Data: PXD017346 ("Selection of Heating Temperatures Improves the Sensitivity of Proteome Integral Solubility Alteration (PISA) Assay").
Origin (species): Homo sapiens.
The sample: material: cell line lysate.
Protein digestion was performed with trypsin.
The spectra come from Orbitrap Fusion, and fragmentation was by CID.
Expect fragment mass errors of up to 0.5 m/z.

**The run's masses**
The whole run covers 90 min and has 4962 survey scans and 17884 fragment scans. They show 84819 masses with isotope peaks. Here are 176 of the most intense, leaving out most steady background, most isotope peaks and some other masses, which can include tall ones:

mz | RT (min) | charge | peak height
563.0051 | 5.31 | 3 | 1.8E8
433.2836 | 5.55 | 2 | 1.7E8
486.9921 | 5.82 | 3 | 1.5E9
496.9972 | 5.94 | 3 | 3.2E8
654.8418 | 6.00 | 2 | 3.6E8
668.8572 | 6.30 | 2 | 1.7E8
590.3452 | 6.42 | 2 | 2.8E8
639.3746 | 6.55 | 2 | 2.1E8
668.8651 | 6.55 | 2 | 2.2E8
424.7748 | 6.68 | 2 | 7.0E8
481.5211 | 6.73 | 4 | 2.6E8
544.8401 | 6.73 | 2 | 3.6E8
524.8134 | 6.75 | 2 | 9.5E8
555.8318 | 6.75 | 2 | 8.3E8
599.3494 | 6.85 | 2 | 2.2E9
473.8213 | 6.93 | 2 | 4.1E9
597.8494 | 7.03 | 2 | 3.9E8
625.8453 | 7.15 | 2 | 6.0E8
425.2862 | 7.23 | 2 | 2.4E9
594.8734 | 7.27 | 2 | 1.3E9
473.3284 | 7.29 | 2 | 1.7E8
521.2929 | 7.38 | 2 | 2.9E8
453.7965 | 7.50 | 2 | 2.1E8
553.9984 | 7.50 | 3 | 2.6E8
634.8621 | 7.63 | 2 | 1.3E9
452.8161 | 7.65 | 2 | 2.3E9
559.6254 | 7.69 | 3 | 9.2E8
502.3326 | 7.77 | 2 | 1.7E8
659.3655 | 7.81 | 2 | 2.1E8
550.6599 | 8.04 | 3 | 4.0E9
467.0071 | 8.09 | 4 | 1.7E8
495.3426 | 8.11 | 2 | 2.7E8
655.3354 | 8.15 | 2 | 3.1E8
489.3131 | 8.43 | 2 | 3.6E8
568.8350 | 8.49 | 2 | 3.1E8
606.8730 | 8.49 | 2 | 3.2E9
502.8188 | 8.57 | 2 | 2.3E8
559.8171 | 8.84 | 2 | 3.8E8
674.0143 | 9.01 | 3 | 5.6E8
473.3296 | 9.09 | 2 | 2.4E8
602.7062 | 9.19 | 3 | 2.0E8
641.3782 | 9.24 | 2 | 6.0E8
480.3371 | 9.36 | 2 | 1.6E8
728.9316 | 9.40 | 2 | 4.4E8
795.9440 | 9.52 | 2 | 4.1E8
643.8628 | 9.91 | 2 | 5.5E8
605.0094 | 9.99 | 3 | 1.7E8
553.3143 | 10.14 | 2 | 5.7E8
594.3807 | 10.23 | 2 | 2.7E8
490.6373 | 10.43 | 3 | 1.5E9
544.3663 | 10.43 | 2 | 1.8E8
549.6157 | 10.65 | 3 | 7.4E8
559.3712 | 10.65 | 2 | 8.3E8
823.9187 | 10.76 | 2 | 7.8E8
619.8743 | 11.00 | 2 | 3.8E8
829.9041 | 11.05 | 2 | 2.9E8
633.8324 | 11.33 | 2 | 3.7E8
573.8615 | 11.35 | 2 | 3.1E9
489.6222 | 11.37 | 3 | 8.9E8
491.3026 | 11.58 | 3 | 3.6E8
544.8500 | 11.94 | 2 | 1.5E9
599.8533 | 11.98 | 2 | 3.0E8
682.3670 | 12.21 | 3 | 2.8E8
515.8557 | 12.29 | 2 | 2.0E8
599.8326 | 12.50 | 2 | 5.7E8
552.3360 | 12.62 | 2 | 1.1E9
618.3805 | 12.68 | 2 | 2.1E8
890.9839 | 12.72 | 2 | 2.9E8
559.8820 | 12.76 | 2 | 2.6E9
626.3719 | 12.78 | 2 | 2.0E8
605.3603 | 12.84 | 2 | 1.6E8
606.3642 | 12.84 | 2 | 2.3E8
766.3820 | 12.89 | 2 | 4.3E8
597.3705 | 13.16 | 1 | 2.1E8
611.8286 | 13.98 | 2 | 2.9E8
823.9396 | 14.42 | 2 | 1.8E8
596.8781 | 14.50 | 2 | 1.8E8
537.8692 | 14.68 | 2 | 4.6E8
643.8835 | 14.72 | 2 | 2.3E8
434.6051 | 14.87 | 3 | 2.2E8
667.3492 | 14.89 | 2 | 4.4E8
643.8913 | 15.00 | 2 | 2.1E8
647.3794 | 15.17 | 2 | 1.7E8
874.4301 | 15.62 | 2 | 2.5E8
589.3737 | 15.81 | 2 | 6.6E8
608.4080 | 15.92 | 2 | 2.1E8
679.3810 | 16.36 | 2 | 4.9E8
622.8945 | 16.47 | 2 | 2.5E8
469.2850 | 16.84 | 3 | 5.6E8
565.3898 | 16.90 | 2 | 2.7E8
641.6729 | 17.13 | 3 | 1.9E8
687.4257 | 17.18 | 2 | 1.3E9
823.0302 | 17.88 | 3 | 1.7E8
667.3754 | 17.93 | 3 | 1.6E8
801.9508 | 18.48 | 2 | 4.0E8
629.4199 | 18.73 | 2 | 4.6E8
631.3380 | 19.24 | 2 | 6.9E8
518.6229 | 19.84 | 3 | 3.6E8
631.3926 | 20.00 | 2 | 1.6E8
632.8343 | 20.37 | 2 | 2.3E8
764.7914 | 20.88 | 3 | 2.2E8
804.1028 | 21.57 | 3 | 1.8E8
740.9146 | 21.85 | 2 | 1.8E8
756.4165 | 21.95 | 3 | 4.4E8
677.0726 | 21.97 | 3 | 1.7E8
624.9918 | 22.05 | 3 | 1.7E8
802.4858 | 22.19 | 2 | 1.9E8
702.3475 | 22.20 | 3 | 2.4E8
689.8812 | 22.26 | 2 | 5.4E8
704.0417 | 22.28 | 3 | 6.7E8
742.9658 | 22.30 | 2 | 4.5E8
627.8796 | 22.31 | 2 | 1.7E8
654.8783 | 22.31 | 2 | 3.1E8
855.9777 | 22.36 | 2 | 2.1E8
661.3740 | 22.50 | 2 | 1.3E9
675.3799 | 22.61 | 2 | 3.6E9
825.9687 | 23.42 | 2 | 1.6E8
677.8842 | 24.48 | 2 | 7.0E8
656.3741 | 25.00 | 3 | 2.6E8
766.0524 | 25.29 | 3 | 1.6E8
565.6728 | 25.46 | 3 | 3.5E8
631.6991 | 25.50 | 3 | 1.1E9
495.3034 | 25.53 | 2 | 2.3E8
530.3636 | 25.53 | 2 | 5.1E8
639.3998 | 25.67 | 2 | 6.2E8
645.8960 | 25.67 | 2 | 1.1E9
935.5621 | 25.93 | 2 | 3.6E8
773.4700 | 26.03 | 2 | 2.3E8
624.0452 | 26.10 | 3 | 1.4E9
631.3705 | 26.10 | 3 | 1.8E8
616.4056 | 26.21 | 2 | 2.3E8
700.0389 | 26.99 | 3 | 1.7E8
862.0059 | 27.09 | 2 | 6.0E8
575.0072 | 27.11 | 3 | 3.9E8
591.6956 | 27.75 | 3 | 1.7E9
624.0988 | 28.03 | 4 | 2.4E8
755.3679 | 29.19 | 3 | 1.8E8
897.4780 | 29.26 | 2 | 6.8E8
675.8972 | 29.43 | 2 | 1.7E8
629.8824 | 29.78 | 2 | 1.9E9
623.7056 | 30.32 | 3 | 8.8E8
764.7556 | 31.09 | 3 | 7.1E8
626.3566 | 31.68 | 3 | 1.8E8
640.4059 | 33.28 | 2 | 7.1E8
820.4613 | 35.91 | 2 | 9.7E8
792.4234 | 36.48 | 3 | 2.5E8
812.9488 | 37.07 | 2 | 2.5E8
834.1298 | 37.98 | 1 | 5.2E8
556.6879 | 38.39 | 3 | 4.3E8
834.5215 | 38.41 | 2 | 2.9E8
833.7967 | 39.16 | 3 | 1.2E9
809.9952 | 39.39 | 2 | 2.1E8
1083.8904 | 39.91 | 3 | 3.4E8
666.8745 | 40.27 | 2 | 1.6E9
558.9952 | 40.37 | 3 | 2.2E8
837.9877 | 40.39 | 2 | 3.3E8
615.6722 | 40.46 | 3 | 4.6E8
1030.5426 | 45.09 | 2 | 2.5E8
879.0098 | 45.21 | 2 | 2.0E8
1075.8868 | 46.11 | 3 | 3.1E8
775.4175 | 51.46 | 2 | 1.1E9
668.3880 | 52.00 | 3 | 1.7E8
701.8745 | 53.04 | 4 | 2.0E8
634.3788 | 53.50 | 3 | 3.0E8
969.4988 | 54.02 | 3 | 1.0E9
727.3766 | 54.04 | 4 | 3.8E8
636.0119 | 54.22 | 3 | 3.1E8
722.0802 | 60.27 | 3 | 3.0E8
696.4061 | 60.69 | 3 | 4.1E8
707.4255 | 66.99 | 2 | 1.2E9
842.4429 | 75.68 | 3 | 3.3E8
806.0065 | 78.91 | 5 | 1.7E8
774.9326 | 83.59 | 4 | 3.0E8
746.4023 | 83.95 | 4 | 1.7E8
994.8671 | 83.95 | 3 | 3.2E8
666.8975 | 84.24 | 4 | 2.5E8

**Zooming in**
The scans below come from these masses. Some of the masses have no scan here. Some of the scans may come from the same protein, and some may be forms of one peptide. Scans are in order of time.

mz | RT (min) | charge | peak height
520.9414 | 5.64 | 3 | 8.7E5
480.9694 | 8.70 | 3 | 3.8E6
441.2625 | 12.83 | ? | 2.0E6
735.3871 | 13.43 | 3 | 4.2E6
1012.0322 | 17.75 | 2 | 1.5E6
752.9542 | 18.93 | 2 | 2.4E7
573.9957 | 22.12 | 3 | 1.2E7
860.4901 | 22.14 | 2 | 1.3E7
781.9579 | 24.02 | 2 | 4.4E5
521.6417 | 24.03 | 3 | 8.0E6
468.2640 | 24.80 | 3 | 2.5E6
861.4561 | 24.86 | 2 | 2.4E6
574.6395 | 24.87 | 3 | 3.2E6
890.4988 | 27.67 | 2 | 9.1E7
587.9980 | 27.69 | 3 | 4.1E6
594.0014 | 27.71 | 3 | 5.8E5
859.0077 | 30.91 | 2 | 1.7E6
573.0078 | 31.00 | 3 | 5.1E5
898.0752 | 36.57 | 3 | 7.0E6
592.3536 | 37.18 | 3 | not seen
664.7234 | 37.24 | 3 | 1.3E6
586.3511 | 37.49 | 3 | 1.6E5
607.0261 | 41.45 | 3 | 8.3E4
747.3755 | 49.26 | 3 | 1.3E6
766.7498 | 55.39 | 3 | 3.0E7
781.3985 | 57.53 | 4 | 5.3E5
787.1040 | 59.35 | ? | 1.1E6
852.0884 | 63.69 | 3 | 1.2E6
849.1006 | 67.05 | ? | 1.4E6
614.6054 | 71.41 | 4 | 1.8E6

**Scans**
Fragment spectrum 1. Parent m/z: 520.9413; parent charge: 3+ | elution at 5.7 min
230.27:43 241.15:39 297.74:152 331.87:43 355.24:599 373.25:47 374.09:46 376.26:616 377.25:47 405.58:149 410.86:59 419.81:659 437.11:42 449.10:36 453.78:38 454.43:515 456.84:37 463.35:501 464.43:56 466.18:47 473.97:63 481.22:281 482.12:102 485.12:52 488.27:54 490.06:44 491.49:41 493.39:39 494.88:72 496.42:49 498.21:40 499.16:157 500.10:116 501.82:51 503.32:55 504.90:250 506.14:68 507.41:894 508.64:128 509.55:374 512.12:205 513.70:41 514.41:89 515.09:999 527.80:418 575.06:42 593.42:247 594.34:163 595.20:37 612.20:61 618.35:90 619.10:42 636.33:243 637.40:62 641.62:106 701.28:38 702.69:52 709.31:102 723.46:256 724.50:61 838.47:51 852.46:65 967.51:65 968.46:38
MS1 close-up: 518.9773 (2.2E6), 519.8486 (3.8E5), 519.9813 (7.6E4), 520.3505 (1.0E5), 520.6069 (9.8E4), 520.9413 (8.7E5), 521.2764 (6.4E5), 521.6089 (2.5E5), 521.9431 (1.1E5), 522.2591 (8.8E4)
Sequences that fit: {"[TMT6plex]-NHIDESEMK[TMT6plex]": "99%"}
Protein: Heat shock protein 105 kDa (HSPH1, Q92598)
Labelled peaks:
  515.09 precursor-H2O+++
  507.41 y2
  419.81 b5++
  376.26 y1
  355.24 b4++
  454.43 b6-H2O++
  463.35 b6++
  527.80 b7++
  481.22 b2
  723.46 y4
  593.42 b8++
  636.33 y3
  297.74 b3++
  482.12 b2 13C
  709.31 b4
  618.35 y3-H2O
  967.51 y6
  852.46 y5
  637.40 y3 13C
  724.50 y4 13C
  838.47 b5
  377.25 y1 13C
  241.15 b2++
  968.46 y6 13C

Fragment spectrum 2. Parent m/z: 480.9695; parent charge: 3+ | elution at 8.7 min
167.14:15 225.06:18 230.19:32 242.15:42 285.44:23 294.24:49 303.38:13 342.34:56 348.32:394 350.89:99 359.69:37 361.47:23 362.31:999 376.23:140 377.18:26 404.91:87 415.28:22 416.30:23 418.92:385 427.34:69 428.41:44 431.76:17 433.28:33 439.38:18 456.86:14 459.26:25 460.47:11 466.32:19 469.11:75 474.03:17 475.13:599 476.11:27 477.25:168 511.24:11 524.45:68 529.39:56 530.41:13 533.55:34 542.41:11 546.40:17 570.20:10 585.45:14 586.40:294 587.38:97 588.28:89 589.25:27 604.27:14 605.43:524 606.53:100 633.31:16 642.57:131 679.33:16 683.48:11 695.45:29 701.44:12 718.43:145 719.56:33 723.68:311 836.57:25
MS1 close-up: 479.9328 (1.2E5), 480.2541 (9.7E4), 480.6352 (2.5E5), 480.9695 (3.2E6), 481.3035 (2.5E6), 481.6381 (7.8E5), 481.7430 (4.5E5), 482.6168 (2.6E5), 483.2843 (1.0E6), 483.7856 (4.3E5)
Sequences that fit: {"[TMT6plex]-SVIGHLQTK[TMT6plex]": "99%"}
Protein: Isocitrate dehydrogenase [NAD] subunit beta, mitochondrial (IDH3B, O43837)
Labelled peaks:
  362.31 b5++
  475.13 precursor-H2O+++
  605.43 y3
  418.92 b6++
  723.68 b5
  586.40 b4
  477.25 y2
  718.43 y4
  376.23 y1
  606.53 y3 13C
  350.89 y4-H2O++
  587.38 b4 13C
  529.39 b3
  359.69 y4++
  533.55 b8++
  719.56 y4 13C
  377.18 y1 13C
  459.26 y2-H2O
  836.57 b6
  416.30 b2
  530.41 b3 13C

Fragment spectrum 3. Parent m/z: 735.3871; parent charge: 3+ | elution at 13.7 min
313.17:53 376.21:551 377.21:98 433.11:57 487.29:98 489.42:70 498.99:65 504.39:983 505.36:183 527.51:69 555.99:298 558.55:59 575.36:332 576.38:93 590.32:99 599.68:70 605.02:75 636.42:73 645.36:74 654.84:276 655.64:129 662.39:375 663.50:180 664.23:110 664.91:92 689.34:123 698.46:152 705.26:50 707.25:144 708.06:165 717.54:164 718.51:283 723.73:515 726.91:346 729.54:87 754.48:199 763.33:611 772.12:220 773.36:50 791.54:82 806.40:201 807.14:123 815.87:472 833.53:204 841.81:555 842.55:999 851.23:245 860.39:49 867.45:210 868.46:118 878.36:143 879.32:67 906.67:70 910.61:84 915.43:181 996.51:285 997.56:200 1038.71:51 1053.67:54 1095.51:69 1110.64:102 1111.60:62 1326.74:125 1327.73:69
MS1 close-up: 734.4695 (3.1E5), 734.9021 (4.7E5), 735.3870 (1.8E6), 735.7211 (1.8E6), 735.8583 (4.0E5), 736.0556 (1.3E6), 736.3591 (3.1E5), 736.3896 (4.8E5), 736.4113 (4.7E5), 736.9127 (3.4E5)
Sequences that fit: {"[TMT6plex]-PGEQILEGGSESESAQK[TMT6plex]": "99%"}
Protein: Transport and Golgi organization protein 1 homolog (MIA3, Q5JRA6)
Labelled peaks:
  504.39 y2
  841.81 b15-H2O++
  376.21 y1
  815.87 b14++
  662.39 y4
  575.36 y3
  555.99 b9++
  996.51 b7
  654.84 b11-H2O++
  851.23 b15++
  772.12 b13++
  867.45 b6
  806.40 b14-H2O++
  997.56 b7 13C
  754.48 b5
  505.36 y2 13C
  915.43 b16++
  663.50 y4 13C
  698.46 b12-H2O++
  707.25 b12++
  878.36 y6
  1326.74 b11
  868.46 b6 13C
  664.23 b11++
  1110.64 b9
  590.32 b10-H2O++
  487.29 y2-NH3
  377.21 y1 13C
  729.54 precursor-H2O+++
  791.54 y5
  605.02 y10++
  645.36 y4-NH3
  527.51 b8++
  1327.73 b11 13C
  879.32 y6 13C
  1111.60 b9 13C
  1053.67 b8
  860.39 y6-H2O

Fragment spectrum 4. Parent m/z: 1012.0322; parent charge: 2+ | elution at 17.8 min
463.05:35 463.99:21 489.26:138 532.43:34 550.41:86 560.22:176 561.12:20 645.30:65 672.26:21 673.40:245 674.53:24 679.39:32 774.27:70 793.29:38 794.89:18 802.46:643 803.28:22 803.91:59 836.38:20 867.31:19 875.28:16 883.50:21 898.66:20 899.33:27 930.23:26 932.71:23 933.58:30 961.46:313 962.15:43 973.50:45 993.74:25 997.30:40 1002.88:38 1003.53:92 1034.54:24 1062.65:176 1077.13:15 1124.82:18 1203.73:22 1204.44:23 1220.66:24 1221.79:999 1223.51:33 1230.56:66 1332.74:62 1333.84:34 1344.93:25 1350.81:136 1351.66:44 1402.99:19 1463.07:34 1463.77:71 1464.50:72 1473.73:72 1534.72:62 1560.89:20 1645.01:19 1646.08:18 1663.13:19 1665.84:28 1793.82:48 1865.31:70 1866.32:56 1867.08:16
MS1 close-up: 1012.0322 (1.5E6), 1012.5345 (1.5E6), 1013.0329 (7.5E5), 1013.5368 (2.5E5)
Sequences that fit: {"[TMT6plex]-MQALEPYPANESSK[TMT6plex]": "99%"}
Protein: mRNA cap guanine-N(7) methyltransferase (RNMT, O43148)
Labelled peaks:
  1221.79 y9
  802.46 b5
  961.46 y7
  673.40 b4
  1062.65 b7
  560.22 b3
  489.26 b2
  1350.81 y10
  550.41 y3
  1473.73 b11
  1463.77 y11
  1230.56 b9
  645.30 a4
  1332.74 y10-H2O
  1534.72 y12
  1351.66 y10 13C
  793.29 y5
  1333.84 y10-H2O 13C
  679.39 y4
  899.33 b6
  1344.93 b10
  1034.54 a7
  674.53 b4 13C
  1203.73 y9-H2O
  803.28 b5 13C
  561.12 b3 13C
  1560.89 b12

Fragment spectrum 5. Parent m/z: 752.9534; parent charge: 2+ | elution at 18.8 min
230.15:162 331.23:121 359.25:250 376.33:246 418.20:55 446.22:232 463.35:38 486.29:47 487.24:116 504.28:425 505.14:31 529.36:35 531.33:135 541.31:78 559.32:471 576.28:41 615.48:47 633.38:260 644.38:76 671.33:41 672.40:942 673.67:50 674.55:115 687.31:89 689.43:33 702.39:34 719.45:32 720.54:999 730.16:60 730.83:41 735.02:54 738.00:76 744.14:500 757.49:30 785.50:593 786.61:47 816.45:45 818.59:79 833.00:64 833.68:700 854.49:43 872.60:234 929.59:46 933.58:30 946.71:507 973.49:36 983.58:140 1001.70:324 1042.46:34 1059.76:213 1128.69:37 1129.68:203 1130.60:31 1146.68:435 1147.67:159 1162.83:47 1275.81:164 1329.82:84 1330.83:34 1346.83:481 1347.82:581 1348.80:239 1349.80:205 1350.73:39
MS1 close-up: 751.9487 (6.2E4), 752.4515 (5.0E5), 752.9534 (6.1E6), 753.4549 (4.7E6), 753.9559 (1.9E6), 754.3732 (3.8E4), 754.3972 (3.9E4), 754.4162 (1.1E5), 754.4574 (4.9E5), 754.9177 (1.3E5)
Sequences that fit: {"[TMT6plex]-ESLLLSEQK[TMT6plex]": "99%"}
Protein: CD320 antigen (CD320, Q9NPF0)
Labelled peaks:
  720.54 y4
  672.40 b4
  833.68 y5
  785.50 b5
  946.71 y6
  744.14 precursor-H2O++
  559.32 b3
  1146.68 y8
  504.28 y2
  1001.70 b7
  633.38 y3
  359.25 b1
  376.33 y1
  872.60 b6
  446.22 b2
  1059.76 y7
  1129.68 b8
  1147.67 y8 13C
  983.58 b7-H2O
  531.33 a3
  331.23 a1
  487.24 y2-NH3
  541.31 b3-H2O
  644.38 a4
  418.20 a2
  615.48 y3-H2O
  786.61 b5 13C
  486.29 y2-H2O
  929.59 y6-NH3
  816.45 y5-NH3
  854.49 b6-H2O
  1128.69 y8-H2O
  702.39 y4-H2O
  505.14 y2 13C
  1130.60 b8 13C
  757.49 a5

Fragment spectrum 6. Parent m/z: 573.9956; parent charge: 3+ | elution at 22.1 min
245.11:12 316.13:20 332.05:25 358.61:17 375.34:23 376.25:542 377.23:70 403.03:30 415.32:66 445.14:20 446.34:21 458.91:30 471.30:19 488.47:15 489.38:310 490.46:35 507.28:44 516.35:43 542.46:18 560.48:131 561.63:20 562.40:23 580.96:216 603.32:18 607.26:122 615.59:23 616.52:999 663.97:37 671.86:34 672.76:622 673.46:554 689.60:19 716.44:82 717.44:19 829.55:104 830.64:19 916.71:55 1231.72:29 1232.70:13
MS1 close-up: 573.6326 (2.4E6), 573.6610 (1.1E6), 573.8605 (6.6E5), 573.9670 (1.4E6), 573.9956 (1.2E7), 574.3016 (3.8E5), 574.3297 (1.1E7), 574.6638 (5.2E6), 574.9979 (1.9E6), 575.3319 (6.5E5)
Sequences that fit: {"[TMT6plex]-QNMILSDEAIK[TMT6plex]": "99%"}
Protein: Transport and Golgi organization protein 1 homolog (MIA3, Q5JRA6)
Labelled peaks:
  616.52 b9++
  672.76 b10++
  376.25 y1
  489.38 y2
  580.96 b8++
  560.48 y3
  607.26 b9-H2O++
  829.55 b5
  716.44 b4
  377.23 y1 13C
  415.32 b5++
  916.71 b6
  507.28 b7-H2O++
  516.35 b7++
  663.97 b10-H2O++
  490.46 y2 13C
  403.03 y5++
  458.91 b6++
  1231.72 b9
  446.34 y6++
  561.63 y3 13C
  717.44 b4 13C
  830.64 b5 13C
  1232.70 b9 13C

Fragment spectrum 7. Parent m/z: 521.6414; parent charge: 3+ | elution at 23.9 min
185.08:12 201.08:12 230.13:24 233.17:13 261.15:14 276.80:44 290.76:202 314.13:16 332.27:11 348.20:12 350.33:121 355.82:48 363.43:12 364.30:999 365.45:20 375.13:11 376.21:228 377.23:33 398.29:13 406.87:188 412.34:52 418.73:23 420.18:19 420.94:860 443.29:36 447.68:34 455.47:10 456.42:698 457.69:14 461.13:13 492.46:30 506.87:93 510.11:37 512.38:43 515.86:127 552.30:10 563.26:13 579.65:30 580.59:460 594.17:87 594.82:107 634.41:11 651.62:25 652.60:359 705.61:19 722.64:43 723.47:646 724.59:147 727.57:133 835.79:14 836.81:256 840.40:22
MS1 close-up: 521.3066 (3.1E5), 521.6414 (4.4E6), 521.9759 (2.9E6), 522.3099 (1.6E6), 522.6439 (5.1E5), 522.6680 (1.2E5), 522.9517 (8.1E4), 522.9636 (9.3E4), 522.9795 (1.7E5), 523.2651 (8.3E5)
Sequences that fit: {"[TMT6plex]-VNHFIAEFK[TMT6plex]": "99%"}
Protein: Heat shock cognate 71 kDa protein (HSPA8, P11142)
Labelled peaks:
  364.30 b4++
  420.94 b5++
  456.42 b6++
  723.47 y4
  580.59 b3
  652.60 y3
  836.81 y5
  376.21 y1
  290.76 b3++
  724.59 y4 13C
  727.57 b4
  515.86 precursor-H2O+++
  594.82 b8++
  443.29 b2
  377.23 y1 13C
  492.46 y6++

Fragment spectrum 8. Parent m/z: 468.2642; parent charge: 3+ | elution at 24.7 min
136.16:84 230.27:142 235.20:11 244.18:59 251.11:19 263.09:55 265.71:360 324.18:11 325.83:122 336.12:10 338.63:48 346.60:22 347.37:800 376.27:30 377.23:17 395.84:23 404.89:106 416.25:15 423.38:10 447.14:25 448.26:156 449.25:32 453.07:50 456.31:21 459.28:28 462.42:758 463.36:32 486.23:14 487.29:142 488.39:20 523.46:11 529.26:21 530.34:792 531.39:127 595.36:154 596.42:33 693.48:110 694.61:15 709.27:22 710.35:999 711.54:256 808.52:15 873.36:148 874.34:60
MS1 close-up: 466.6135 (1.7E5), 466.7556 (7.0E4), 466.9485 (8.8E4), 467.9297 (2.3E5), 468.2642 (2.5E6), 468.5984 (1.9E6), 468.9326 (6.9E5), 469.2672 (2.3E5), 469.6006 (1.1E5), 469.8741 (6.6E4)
Sequences that fit: {"[TMT6plex]-FAFDYAT[Dehydrated]K[TMT6plex]": "90%"}
Protein: Isocitrate dehydrogenase [NAD] subunit beta, mitochondrial (IDH3B, O43837)
Labelled peaks:
  710.35 b4
  347.37 y4++
  530.34 y3
  462.42 precursor-H2O+++
  265.71 y3++
  711.54 b4 13C
  448.26 b2
  595.36 b3
  873.36 b5
  230.27 y2++
  531.39 y3 13C
  693.48 y4
  404.89 y5++
  136.16 Y immonium
  874.34 b5 13C
  596.42 b3 13C
  449.25 b2 13C
  376.27 y1
  459.28 y2
  395.84 y5-H2O++
  694.61 y4 13C
  808.52 y5

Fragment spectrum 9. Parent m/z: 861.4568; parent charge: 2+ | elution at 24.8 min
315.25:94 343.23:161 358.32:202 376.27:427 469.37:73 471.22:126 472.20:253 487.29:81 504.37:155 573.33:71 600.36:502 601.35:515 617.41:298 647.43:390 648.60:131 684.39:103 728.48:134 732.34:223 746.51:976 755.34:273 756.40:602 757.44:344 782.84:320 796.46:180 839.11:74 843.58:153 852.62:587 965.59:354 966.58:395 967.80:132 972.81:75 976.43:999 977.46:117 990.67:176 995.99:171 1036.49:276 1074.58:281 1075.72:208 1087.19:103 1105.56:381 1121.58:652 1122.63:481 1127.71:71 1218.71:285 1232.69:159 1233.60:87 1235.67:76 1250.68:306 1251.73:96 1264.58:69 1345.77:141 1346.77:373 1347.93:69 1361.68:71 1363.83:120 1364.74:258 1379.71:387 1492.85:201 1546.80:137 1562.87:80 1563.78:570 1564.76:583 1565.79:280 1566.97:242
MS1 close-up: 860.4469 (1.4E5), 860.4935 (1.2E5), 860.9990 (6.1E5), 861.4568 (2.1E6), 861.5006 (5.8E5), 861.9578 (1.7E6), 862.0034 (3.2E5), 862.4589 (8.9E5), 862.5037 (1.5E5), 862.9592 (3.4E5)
Sequences that fit: {"[TMT6plex]-IEEMEDELQK[TMT6plex]": "99%"}
Protein: Transport and Golgi organization protein 1 homolog (MIA3, Q5JRA6)
Labelled peaks:
  976.43 b6
  746.51 y4
  1121.58 y7
  852.62 precursor-H2O++
  601.35 b3
  1122.63 y7 13C
  376.27 y1
  1379.71 y9
  1105.56 b7
  1346.77 b9
  1250.68 y8
  617.41 y3
  1218.71 b8
  472.20 b2
  732.34 b4
  358.32 y1-H2O
  990.67 y6
  343.23 b1
  1232.69 y8-H2O
  504.37 y2
  843.58 y5-H2O or b5-H2O
  728.48 y4-H2O
  977.46 b6 13C
  1251.73 y8 13C
  315.25 a1
  573.33 a3
  1361.68 y9-H2O
  1347.93 b9 13C

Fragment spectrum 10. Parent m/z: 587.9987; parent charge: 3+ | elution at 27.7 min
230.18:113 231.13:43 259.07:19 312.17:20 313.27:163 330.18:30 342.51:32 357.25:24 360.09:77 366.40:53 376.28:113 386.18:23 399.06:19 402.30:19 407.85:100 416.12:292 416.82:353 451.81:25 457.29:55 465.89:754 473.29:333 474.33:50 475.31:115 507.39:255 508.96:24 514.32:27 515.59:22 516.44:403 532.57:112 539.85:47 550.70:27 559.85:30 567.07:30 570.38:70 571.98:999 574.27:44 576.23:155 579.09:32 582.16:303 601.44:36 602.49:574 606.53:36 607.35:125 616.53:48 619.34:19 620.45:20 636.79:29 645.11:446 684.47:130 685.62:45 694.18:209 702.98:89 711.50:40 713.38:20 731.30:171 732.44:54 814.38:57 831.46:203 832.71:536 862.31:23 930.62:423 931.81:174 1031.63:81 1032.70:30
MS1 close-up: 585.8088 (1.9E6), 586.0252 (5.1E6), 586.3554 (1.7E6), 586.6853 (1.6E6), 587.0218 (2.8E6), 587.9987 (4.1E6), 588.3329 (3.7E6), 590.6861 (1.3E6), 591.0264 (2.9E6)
Sequences that fit: {"[TMT6plex]-GVAINFVTEED[Dehydrated]K[TMT6plex]": "80%", "[TMT6plex]-GVAINFVTE[Dehydrated]EDK[TMT6plex]": "5%"}
Same sequence; the site is what is uncertain.
Protein: Eukaryotic initiation factor 4A-II (EIF4A2, Q14240)
Labelled peaks for the first candidate:
  571.98 b9-H2O++
  465.89 b7++
  602.49 y3
  832.71 y5
  930.62 b7
  516.44 b8++
  473.29 y2
  582.16 precursor-H2O+++
  416.12 b6++
  507.39 b8-H2O++
  694.18 b11++
  831.46 b6
  931.81 b7 13C
  731.30 y4
  684.47 b5
  376.28 y1
  1031.63 b8
  570.38 b4
  732.44 y4 13C
  366.40 y4++
  474.33 y2 13C
  539.85 y7++
  685.62 b5 13C
  1032.70 b8 13C
  386.18 b2

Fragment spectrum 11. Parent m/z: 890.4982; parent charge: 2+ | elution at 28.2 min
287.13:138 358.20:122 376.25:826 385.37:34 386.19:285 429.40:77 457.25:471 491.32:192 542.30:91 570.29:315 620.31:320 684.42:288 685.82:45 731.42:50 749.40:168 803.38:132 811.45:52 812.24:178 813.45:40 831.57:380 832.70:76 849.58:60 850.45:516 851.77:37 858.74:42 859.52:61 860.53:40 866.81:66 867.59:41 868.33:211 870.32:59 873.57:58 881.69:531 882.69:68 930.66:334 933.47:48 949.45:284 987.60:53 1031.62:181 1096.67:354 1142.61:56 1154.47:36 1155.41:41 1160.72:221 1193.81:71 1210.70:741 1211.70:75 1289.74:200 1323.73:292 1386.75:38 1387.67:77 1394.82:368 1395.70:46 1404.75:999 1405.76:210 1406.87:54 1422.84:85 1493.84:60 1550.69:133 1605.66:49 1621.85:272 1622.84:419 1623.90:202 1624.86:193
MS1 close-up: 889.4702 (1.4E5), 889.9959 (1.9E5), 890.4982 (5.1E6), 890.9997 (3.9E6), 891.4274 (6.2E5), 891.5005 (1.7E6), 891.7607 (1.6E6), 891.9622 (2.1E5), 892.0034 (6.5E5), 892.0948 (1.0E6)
Sequences that fit: {"[TMT6plex]-GVAINFVTEEDK[TMT6plex]": "99%"}
Protein: Eukaryotic initiation factor 4A-II (EIF4A2, Q14240)
Labelled peaks:
  1404.75 b11
  376.25 y1
  1210.70 y8
  881.69 precursor-H2O++
  850.45 y5
  457.25 b3
  831.57 b6
  1394.82 y10
  1096.67 y7
  930.66 b7
  620.31 y3
  570.29 b4
  1323.73 y9
  684.42 b5
  386.19 b2
  949.45 y6
  1160.72 b9
  1405.76 b11 13C
  1289.74 b10
  491.32 y2
  1031.62 b8
  749.40 y4
  287.13 b1
  358.20 a2 or y1-H2O
  542.30 a4
  429.40 a3
  1387.67 b11-NH3
  832.70 b6 13C
  1211.70 y8 13C
  1493.84 y11
  1142.61 b9-H2O
  731.42 y4-H2O
  1395.70 y10 13C
  1386.75 b11-H2O

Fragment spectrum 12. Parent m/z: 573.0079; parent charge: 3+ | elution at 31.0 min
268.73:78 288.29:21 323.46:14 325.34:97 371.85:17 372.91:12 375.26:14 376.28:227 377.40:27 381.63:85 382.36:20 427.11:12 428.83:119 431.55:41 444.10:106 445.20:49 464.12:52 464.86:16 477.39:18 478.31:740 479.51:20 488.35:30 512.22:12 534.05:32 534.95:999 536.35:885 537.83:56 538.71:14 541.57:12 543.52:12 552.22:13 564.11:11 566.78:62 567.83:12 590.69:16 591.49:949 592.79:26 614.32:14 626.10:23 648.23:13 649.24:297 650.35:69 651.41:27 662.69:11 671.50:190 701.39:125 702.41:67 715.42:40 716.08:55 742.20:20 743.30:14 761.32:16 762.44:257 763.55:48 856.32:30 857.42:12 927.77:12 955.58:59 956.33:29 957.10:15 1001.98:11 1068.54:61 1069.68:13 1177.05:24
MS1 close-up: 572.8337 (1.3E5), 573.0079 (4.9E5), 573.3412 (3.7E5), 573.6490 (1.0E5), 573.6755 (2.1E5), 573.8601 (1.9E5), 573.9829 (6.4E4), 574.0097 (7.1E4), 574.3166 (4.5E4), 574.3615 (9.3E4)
Sequences that fit: {"[TMT6plex]-LEAAQNVLLC[Carbamidomethyl]K[TMT6plex]": "99%"}
Protein: Mediator of RNA polymerase II transcription subunit 17 (MED17, Q9NVC6)
Labelled peaks:
  534.95 b8++
  591.49 b9++
  536.35 y2
  478.31 b7++
  649.24 y3
  762.44 y4
  376.28 y1
  671.50 b10++
  428.83 b6++
  325.34 y3++
  381.63 y4++
  268.73 y2++
  650.35 y3 13C
  1068.54 b8
  955.58 b7
  763.55 y4 13C
  431.55 y5++
  856.32 b6
  488.35 y6++
  377.40 y1 13C
  1069.68 b8 13C
  857.42 b6 13C

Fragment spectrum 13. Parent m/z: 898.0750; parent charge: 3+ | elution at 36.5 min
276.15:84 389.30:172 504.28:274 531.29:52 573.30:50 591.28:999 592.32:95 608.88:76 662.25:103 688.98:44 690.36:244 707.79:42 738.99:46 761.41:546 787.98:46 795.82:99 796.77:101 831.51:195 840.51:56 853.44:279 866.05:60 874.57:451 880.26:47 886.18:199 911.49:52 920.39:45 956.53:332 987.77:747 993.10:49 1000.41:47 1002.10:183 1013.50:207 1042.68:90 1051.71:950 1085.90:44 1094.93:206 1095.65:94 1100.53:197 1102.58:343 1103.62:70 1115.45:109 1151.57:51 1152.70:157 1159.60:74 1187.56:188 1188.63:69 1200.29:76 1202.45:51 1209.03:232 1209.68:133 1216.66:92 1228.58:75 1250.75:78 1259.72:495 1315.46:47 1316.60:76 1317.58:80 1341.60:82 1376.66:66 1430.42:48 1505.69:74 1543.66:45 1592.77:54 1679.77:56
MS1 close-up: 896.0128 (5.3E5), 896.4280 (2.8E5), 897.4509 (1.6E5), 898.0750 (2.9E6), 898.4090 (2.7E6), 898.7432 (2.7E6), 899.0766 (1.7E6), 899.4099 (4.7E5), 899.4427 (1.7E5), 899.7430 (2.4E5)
Sequences that fit: {"[TMT6plex]-DGEMVLLDGGC[Carbamidomethyl]ESSC[Carbamidomethyl]YVSDITR": "99%"}
Protein: Xaa-Pro aminopeptidase 3 (XPNPEP3, Q9NQH7)
Labelled peaks:
  591.28 y5
  1051.71 b17++
  761.41 b5
  1259.72 b21++
  874.57 b6
  1102.58 b8
  853.44 y7
  504.28 y4
  690.36 y6
  1209.03 b20++
  1013.50 y8
  1094.93 b18++
  1100.53 y9
  831.51 b14-H2O++
  1187.56 y10
  1002.10 b16++
  389.30 y3
  1152.70 b19++
  662.25 b4
  796.77 b13++
  795.82 y14++
  592.32 y5 13C
  1216.66 b10
  1042.68 b17-H2O++
  276.15 y2
  1250.75 b21-H2O++
  1316.60 y11
  1200.29 b20-H2O++
  608.88 b10++
  1505.69 b12
  1159.60 b9
  1103.62 b8 13C
  1376.66 b11
  840.51 b14++
  1679.77 b14
  1592.77 b13
  911.49 b15-H2O++
  531.29 b3
  573.30 y5-H2O
  993.10 b16-H2O++
  738.99 y12++
  787.98 b13-H2O++
  920.39 b15++
  688.98 b11++
  1085.90 b18-H2O++

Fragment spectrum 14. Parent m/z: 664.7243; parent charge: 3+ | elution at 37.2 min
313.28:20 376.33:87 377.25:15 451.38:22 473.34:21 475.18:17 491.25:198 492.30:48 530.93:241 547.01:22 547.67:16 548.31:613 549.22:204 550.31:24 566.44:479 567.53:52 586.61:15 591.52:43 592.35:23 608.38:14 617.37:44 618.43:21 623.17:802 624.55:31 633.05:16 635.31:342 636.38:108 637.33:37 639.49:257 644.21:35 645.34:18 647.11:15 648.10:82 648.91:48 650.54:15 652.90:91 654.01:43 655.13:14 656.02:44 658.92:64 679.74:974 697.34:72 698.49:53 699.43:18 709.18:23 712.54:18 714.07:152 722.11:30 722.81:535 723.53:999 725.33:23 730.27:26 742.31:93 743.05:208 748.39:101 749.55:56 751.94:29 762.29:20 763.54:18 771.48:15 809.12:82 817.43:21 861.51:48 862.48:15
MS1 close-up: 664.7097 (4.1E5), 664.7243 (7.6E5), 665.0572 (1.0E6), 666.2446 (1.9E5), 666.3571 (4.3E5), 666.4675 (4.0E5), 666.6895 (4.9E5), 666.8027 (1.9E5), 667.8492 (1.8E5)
Sequences that fit: {"[TMT6plex]-VAYGAAVQAAILSGDK[TMT6plex]": "90%"}
Protein: Heat shock cognate 71 kDa protein (HSPA8, P11142)
Labelled peaks:
  679.74 b12++
  623.17 b11++
  548.31 y3
  722.81 b13++
  566.44 y9++ or b10++
  635.31 y4
  530.93 b9++
  549.22 y3 13C
  491.25 y2
  714.07 b13-H2O++
  636.38 y4 13C
  748.39 y5
  742.31 b14-H2O++
  376.33 y1
  809.12 b15++
  749.55 y5 13C
  492.30 y2 13C
  617.37 y4-H2O
  473.34 y2-H2O
  618.43 y4-H2O 13C
  377.25 y1 13C

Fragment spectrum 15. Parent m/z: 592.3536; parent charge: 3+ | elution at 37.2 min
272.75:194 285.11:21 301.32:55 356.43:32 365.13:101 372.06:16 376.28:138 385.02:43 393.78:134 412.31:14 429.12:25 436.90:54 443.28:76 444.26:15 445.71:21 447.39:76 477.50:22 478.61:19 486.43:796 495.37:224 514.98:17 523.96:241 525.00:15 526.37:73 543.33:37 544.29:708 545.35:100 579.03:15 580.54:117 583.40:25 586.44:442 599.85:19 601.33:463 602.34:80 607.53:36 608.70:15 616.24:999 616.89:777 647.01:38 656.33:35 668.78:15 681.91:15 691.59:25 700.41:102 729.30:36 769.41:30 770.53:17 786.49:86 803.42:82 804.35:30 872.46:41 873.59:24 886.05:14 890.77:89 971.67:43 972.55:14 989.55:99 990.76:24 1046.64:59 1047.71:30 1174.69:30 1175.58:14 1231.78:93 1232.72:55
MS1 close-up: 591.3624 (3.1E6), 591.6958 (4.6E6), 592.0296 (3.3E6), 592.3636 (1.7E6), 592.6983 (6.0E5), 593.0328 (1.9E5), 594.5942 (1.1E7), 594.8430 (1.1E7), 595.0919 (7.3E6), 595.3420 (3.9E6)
Sequences that fit: {"[TMT6plex]-AIELFSVGQGPAK[TMT6plex]": "99%"}
Protein: Glycylpeptide N-tetradecanoyltransferase 1 (NMT1, P30419)
Labelled peaks:
  616.24 b10++
  486.43 b7-H2O++ or y8++
  544.29 y3
  601.33 y4
  586.44 precursor-H2O+++
  523.96 b8++
  495.37 b7++
  272.75 y3++
  376.28 y1
  393.78 y6++
  700.41 b12++
  365.13 y5++
  545.35 y3 13C
  989.55 b7
  1231.78 b10
  890.77 b6
  786.49 y6
  803.42 b5
  602.34 y4 13C
  447.39 y2
  443.28 y7++
  1046.64 b8
  436.90 b6-H2O++
  971.67 b7-H2O
  872.46 b6-H2O
  543.33 b3
  607.53 b10-H2O++
  656.33 b4
  804.35 b5 13C
  769.41 y6-NH3
  1047.71 b8 13C
  1174.69 b9
  583.40 y4-H2O
  691.59 b12-H2O++
  873.59 b6-H2O 13C
  445.71 b6++
  770.53 y6-NH3 13C
  1175.58 b9 13C

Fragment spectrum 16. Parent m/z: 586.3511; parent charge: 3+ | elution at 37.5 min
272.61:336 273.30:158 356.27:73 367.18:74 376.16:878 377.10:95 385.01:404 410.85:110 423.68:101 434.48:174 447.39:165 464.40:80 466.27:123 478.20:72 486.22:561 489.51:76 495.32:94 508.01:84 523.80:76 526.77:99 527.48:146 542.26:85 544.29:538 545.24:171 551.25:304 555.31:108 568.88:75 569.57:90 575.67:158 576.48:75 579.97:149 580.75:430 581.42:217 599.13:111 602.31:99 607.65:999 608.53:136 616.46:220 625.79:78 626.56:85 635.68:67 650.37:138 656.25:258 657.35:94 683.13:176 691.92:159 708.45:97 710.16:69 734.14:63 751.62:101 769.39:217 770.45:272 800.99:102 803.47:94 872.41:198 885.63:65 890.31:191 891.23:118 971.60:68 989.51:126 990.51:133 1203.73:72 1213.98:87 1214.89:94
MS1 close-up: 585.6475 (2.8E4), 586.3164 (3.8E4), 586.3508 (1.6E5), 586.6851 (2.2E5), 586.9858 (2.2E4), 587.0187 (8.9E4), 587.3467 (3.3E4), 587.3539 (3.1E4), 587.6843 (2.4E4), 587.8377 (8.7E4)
Sequences that fit: unknown

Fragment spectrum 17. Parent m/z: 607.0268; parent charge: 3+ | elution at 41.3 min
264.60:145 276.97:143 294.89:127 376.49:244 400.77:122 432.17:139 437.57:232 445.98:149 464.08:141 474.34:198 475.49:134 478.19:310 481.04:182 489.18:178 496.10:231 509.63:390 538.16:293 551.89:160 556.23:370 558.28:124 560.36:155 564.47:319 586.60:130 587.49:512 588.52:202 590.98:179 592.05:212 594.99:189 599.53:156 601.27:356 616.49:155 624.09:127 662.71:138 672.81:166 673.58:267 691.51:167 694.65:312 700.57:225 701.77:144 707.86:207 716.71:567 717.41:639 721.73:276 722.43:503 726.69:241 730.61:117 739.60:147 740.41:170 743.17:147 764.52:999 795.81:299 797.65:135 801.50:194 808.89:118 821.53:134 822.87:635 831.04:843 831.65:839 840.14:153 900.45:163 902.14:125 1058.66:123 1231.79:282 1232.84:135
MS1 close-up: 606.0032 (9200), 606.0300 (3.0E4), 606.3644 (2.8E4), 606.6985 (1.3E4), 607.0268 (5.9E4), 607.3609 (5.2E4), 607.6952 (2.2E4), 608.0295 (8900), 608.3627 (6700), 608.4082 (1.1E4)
Sequences that fit: {"[TMT6plex]-SDRPAYVTILSLVR": "99%"}
Protein: Nuclear factor related to kappa-B-binding protein (NFRKB, Q6P4R8)
Labelled peaks:
  764.52 b12-H2O++
  822.87 b13++
  716.71 b11++
  587.49 y5
  509.63 b7++
  601.27 precursor-H2O+++
  694.65 y12++
  1231.79 y11
  673.58 b10++
  700.57 y6
  474.34 y4
  801.50 y7
  616.49 y11++
  560.36 b8++ or a3
  432.17 b2

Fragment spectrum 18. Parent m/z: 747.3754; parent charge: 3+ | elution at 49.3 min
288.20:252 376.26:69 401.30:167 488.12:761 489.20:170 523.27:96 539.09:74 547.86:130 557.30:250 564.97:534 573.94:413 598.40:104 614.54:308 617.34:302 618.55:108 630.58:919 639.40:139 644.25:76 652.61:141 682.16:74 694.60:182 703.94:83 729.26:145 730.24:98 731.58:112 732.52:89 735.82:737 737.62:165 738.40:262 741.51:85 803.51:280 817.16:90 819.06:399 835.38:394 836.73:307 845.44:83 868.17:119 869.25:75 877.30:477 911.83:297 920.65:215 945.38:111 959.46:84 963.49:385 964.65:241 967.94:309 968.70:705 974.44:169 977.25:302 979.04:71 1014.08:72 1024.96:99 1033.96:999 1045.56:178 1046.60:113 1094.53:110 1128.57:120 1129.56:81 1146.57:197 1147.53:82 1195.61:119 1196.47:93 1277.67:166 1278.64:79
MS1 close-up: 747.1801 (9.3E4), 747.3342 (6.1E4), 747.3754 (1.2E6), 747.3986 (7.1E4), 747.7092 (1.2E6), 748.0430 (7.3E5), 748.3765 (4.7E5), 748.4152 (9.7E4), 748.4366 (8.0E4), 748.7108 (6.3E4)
Sequences that fit: {"[TMT6plex]-DVLSSNEATMQSMESLLR": "99%"}
Protein: Myomegalin (PDE4DIP, Q5VU43)
Labelled peaks:
  1033.96 b17++
  630.58 b10-H2O++
  564.97 b9-H2O++
  877.30 b14++
  573.94 b9++
  835.38 y7
  963.49 y8
  967.94 b16-H2O++
  977.25 b16++
  617.34 y5
  803.51 b13-H2O++
  288.20 y2
  557.30 b3
  964.65 y8 13C
  920.65 b15++
  1146.57 b9
  1045.56 b8
  974.44 b7
  401.30 y3
  1277.67 b10
  639.40 b10++
  547.86 y9++
  1128.57 b9-H2O
  1195.61 y10
  1046.60 b8 13C
  1094.53 y9
  598.40 y10++
  1196.47 y10 13C
  741.51 precursor-H2O+++
  845.44 b6
  1147.53 b9 13C
  1129.56 b9-H2O 13C
  1278.64 b10 13C
  644.25 b4

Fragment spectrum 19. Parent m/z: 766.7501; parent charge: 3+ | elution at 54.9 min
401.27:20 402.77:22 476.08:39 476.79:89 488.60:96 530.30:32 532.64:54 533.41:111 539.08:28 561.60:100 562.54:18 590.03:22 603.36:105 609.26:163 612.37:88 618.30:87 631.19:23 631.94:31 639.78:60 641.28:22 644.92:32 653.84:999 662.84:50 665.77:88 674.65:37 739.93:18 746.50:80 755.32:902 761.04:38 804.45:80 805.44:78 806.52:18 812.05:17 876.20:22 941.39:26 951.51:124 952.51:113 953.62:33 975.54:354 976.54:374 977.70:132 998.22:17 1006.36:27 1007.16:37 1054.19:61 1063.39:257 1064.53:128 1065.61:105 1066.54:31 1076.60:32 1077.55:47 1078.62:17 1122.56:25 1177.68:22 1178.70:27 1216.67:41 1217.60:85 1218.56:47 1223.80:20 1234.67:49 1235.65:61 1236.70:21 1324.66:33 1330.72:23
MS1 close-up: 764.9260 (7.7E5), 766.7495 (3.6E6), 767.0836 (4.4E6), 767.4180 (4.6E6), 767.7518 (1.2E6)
Sequences that fit: {"[TMT6plex]-LSPGGYFIGTTPNSFELIR": "99%"}
Protein: mRNA cap guanine-N(7) methyltransferase (RNMT, O43148)
Labelled peaks:
  653.84 b11-H2O++
  975.54 y8
  609.26 y11-H2O++ or y11-NH3++
  951.51 b7
  561.60 b9++
  488.60 y8++
  618.30 y11++
  1217.60 y11-NH3
  746.50 y6-H2O
  804.45 b6
  1234.67 y11
  1218.56 y11-NH3 13C
  1216.67 y11-H2O
  674.65 y12++
  1076.60 y9
  530.30 y4
  539.08 y9++
  1330.72 y12-NH3
  641.28 b5
  1177.68 y10
  401.27 y3

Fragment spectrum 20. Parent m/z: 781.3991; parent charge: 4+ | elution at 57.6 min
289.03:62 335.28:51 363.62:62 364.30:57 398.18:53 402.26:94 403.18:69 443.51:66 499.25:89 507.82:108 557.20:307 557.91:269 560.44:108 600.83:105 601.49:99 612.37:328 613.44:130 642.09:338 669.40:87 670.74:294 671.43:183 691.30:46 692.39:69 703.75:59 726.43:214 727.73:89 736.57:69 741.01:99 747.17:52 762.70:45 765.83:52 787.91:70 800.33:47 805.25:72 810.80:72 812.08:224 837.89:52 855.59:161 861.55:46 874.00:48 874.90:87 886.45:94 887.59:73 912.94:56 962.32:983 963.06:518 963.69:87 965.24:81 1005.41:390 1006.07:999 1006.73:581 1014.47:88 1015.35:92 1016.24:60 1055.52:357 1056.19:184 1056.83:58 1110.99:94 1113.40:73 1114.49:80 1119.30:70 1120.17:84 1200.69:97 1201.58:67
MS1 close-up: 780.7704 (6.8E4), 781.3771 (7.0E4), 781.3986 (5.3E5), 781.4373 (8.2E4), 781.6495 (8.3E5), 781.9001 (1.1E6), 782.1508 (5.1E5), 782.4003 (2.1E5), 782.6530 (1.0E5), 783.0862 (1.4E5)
Sequences that fit: {"[TMT6plex]-GDPLGGC[Carbamidomethyl]QVSPEGYAHLTHLLMGLASGR": "99%"}
Protein: Protein deacetylase HDAC6 (HDAC6, Q9UBN7)
Labelled peaks:
  962.32 y18++
  1005.41 y19++
  1055.52 y20++
  642.09 y18+++
  612.37 b4
  670.74 y19+++
  726.43 b6
  613.44 b4 13C
  507.82 b8++
  600.83 b10++
  1200.69 b10
  886.45 b7
  402.26 b2
  499.25 b3
  1014.47 b8
  669.40 b5
  1119.30 y21++
  1201.58 b10 13C
  691.30 y7

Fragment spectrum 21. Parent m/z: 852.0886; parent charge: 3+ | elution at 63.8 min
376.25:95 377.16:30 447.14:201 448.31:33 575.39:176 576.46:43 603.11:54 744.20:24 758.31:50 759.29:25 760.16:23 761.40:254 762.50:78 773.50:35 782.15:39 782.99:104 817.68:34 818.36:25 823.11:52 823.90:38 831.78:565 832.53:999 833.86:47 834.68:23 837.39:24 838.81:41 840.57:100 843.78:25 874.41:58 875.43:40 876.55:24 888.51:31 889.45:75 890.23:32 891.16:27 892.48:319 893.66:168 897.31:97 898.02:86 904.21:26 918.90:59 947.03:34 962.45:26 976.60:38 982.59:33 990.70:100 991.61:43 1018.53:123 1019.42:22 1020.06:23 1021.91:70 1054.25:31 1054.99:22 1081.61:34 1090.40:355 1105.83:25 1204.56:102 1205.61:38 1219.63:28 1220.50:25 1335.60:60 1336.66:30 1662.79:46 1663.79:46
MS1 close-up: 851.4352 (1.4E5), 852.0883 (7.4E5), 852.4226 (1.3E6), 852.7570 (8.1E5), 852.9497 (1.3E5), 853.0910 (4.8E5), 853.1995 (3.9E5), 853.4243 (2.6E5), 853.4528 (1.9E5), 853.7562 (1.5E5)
Sequences that fit: {"[TMT6plex]-SVNEVMEWMNNVMN[Deamidated]AQAK[TMT6plex]": "85%", "[TMT6plex]-SVNEVMEWMNNVMNAQ[Deamidated]AK[TMT6plex]": "10%"}
Same sequence; the site is what is uncertain.
Protein: Heat shock protein 105 kDa (HSPH1, Q92598)
Labelled peaks for the first candidate:
  831.78 b12++
  1090.40 b17++
  892.48 y6
  761.40 y5
  447.14 y2 or y6++
  575.39 y3
  893.66 y6 13C
  1018.53 b7
  1204.56 b8
  990.70 b15++
  897.31 b13++
  376.25 y1
  762.50 y5 13C
  889.45 b6
  1335.60 b9
  874.41 y6-H2O
  758.31 b5
  1663.79 b12 13C
  1662.79 b12
  576.46 y3 13C
  1205.61 b8 13C
  888.51 b13-H2O++
  377.16 y1 13C
  1336.66 b9 13C
  1219.63 y9
  1220.50 y9 13C
  759.29 b5 13C
  1019.42 b7 13C

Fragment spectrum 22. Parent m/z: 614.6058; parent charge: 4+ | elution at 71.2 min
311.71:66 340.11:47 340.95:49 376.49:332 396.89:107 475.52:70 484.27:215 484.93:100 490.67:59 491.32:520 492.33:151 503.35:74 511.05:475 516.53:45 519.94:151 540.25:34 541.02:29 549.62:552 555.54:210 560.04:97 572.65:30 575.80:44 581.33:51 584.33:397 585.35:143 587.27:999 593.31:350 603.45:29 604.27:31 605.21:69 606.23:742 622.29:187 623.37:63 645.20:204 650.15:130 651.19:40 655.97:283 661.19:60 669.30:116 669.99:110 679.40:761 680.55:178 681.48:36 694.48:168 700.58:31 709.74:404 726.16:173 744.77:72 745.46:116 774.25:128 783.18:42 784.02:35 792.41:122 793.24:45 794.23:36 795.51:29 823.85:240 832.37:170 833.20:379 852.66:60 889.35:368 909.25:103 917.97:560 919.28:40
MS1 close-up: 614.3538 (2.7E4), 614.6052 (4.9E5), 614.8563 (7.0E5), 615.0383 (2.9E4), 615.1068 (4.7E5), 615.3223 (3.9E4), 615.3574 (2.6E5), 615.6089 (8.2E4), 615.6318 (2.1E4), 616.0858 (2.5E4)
Sequences that fit: {"[TMT6plex]-GIALPANTAEGLLNVIGMDK[TMT6plex]": "99%"}
Protein: Adenosine deaminase (ADA, P00813)
Labelled peaks:
  679.40 y4
  917.97 b17++
  491.32 y2
  709.74 y11++
  584.33 b4 or b10++
  889.35 b16++
  376.49 y1
  645.20 y10++
  622.29 y3
  680.55 y4 13C
  726.16 b13++
  832.37 b15++
  492.33 y2 13C
  792.41 y5
  669.30 b12++
  396.89 y5++
  560.04 y8++
  623.37 y3 13C
  852.66 y14++
  793.24 y5 13C
  783.18 b14++
  795.51 y13++

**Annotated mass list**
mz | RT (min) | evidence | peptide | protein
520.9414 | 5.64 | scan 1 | [TMT6plex]-NHIDESEMK[TMT6plex] | HSPH1
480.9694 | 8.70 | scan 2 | [TMT6plex]-SVIGHLQTK[TMT6plex] | IDH3B
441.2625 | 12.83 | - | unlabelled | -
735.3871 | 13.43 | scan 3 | [TMT6plex]-PGEQILEGGSESESAQK[TMT6plex] | MIA3
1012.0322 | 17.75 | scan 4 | [TMT6plex]-MQALEPYPANESSK[TMT6plex] | RNMT
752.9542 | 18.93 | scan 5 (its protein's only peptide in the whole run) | [TMT6plex]-ESLLLSEQK[TMT6plex] | CD320 (rests on one peptide)
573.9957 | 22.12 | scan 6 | [TMT6plex]-QNMILSDEAIK[TMT6plex] | MIA3
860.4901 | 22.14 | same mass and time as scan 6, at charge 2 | [TMT6plex]-QNMILSDEAIK[TMT6plex] | MIA3
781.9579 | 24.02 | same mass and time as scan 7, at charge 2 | [TMT6plex]-VNHFIAEFK[TMT6plex] | HSPA8
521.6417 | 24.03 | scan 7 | [TMT6plex]-VNHFIAEFK[TMT6plex] | HSPA8
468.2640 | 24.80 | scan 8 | [TMT6plex]-FAFDYAT[Dehydrated]K[TMT6plex] | IDH3B
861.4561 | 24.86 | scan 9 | [TMT6plex]-IEEMEDELQK[TMT6plex] | MIA3
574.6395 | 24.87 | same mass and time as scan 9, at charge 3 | [TMT6plex]-IEEMEDELQK[TMT6plex] | MIA3
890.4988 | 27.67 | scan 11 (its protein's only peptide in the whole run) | [TMT6plex]-GVAINFVTEEDK[TMT6plex] | EIF4A2 (rests on one peptide)
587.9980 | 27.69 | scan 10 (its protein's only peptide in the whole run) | [TMT6plex]-GVAINFVTEED[Dehydrated]K[TMT6plex] (site uncertain) | EIF4A2 (rests on one peptide)
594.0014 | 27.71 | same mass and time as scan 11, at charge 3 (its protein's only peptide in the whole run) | [TMT6plex]-GVAINFVTEEDK[TMT6plex] | EIF4A2 (rests on one peptide)
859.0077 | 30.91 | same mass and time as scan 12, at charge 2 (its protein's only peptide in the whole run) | [TMT6plex]-LEAAQNVLLC[Carbamidomethyl]K[TMT6plex] | MED17 (rests on one peptide)
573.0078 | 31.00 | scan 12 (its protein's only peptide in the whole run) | [TMT6plex]-LEAAQNVLLC[Carbamidomethyl]K[TMT6plex] | MED17 (rests on one peptide)
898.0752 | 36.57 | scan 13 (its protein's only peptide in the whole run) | [TMT6plex]-DGEMVLLDGGC[Carbamidomethyl]ESSC[Carbamidomethyl]YVSDITR | XPNPEP3 (rests on one peptide)
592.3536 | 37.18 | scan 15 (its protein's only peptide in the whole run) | [TMT6plex]-AIELFSVGQGPAK[TMT6plex] | NMT1 (rests on one peptide)
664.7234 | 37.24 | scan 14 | [TMT6plex]-VAYGAAVQAAILSGDK[TMT6plex] | HSPA8
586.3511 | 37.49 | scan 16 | unlabelled | -
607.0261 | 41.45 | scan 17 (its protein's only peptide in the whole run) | [TMT6plex]-SDRPAYVTILSLVR | NFRKB (rests on one peptide)
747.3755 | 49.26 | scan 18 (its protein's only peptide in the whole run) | [TMT6plex]-DVLSSNEATMQSMESLLR | PDE4DIP (rests on one peptide)
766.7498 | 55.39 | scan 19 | [TMT6plex]-LSPGGYFIGTTPNSFELIR | RNMT
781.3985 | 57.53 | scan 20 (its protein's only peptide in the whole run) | [TMT6plex]-GDPLGGC[Carbamidomethyl]QVSPEGYAHLTHLLMGLASGR | HDAC6 (rests on one peptide)
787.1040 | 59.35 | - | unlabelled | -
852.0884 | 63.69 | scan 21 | [TMT6plex]-SVNEVMEWMNNVMN[Deamidated]AQAK[TMT6plex] (site uncertain) | HSPH1
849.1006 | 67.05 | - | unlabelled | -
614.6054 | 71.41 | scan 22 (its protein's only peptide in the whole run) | [TMT6plex]-GIALPANTAEGLLNVIGMDK[TMT6plex] | ADA (rests on one peptide)

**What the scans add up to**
- Scans 1 and 21: 2 peptides of Heat shock protein 105 kDa (HSPH1, Q92598). These scans cover residues 741-749 and 754-771 of its 858 residues.
- Scans 2 and 8: 2 peptides of Isocitrate dehydrogenase [NAD] subunit beta, mitochondrial (IDH3B, O43837). These scans cover residues 200-207 and 375-383 of its 385 residues.
- Scans 3, 6 and 9: 3 peptides of Transport and Golgi organization protein 1 homolog (MIA3, Q5JRA6). These scans cover residues 545-561, 1254-1264 and 1573-1582 of its 1907 residues.
- Scans 4 and 19: 2 peptides of mRNA cap guanine-N(7) methyltransferase (RNMT, O43148). These scans cover residues 308-326 and 415-428 of its 476 residues.
- Scans 7 and 14: 2 peptides of Heat shock cognate 71 kDa protein (HSPA8, P11142). These scans cover residues 238-246 and 369-384 of its 646 residues.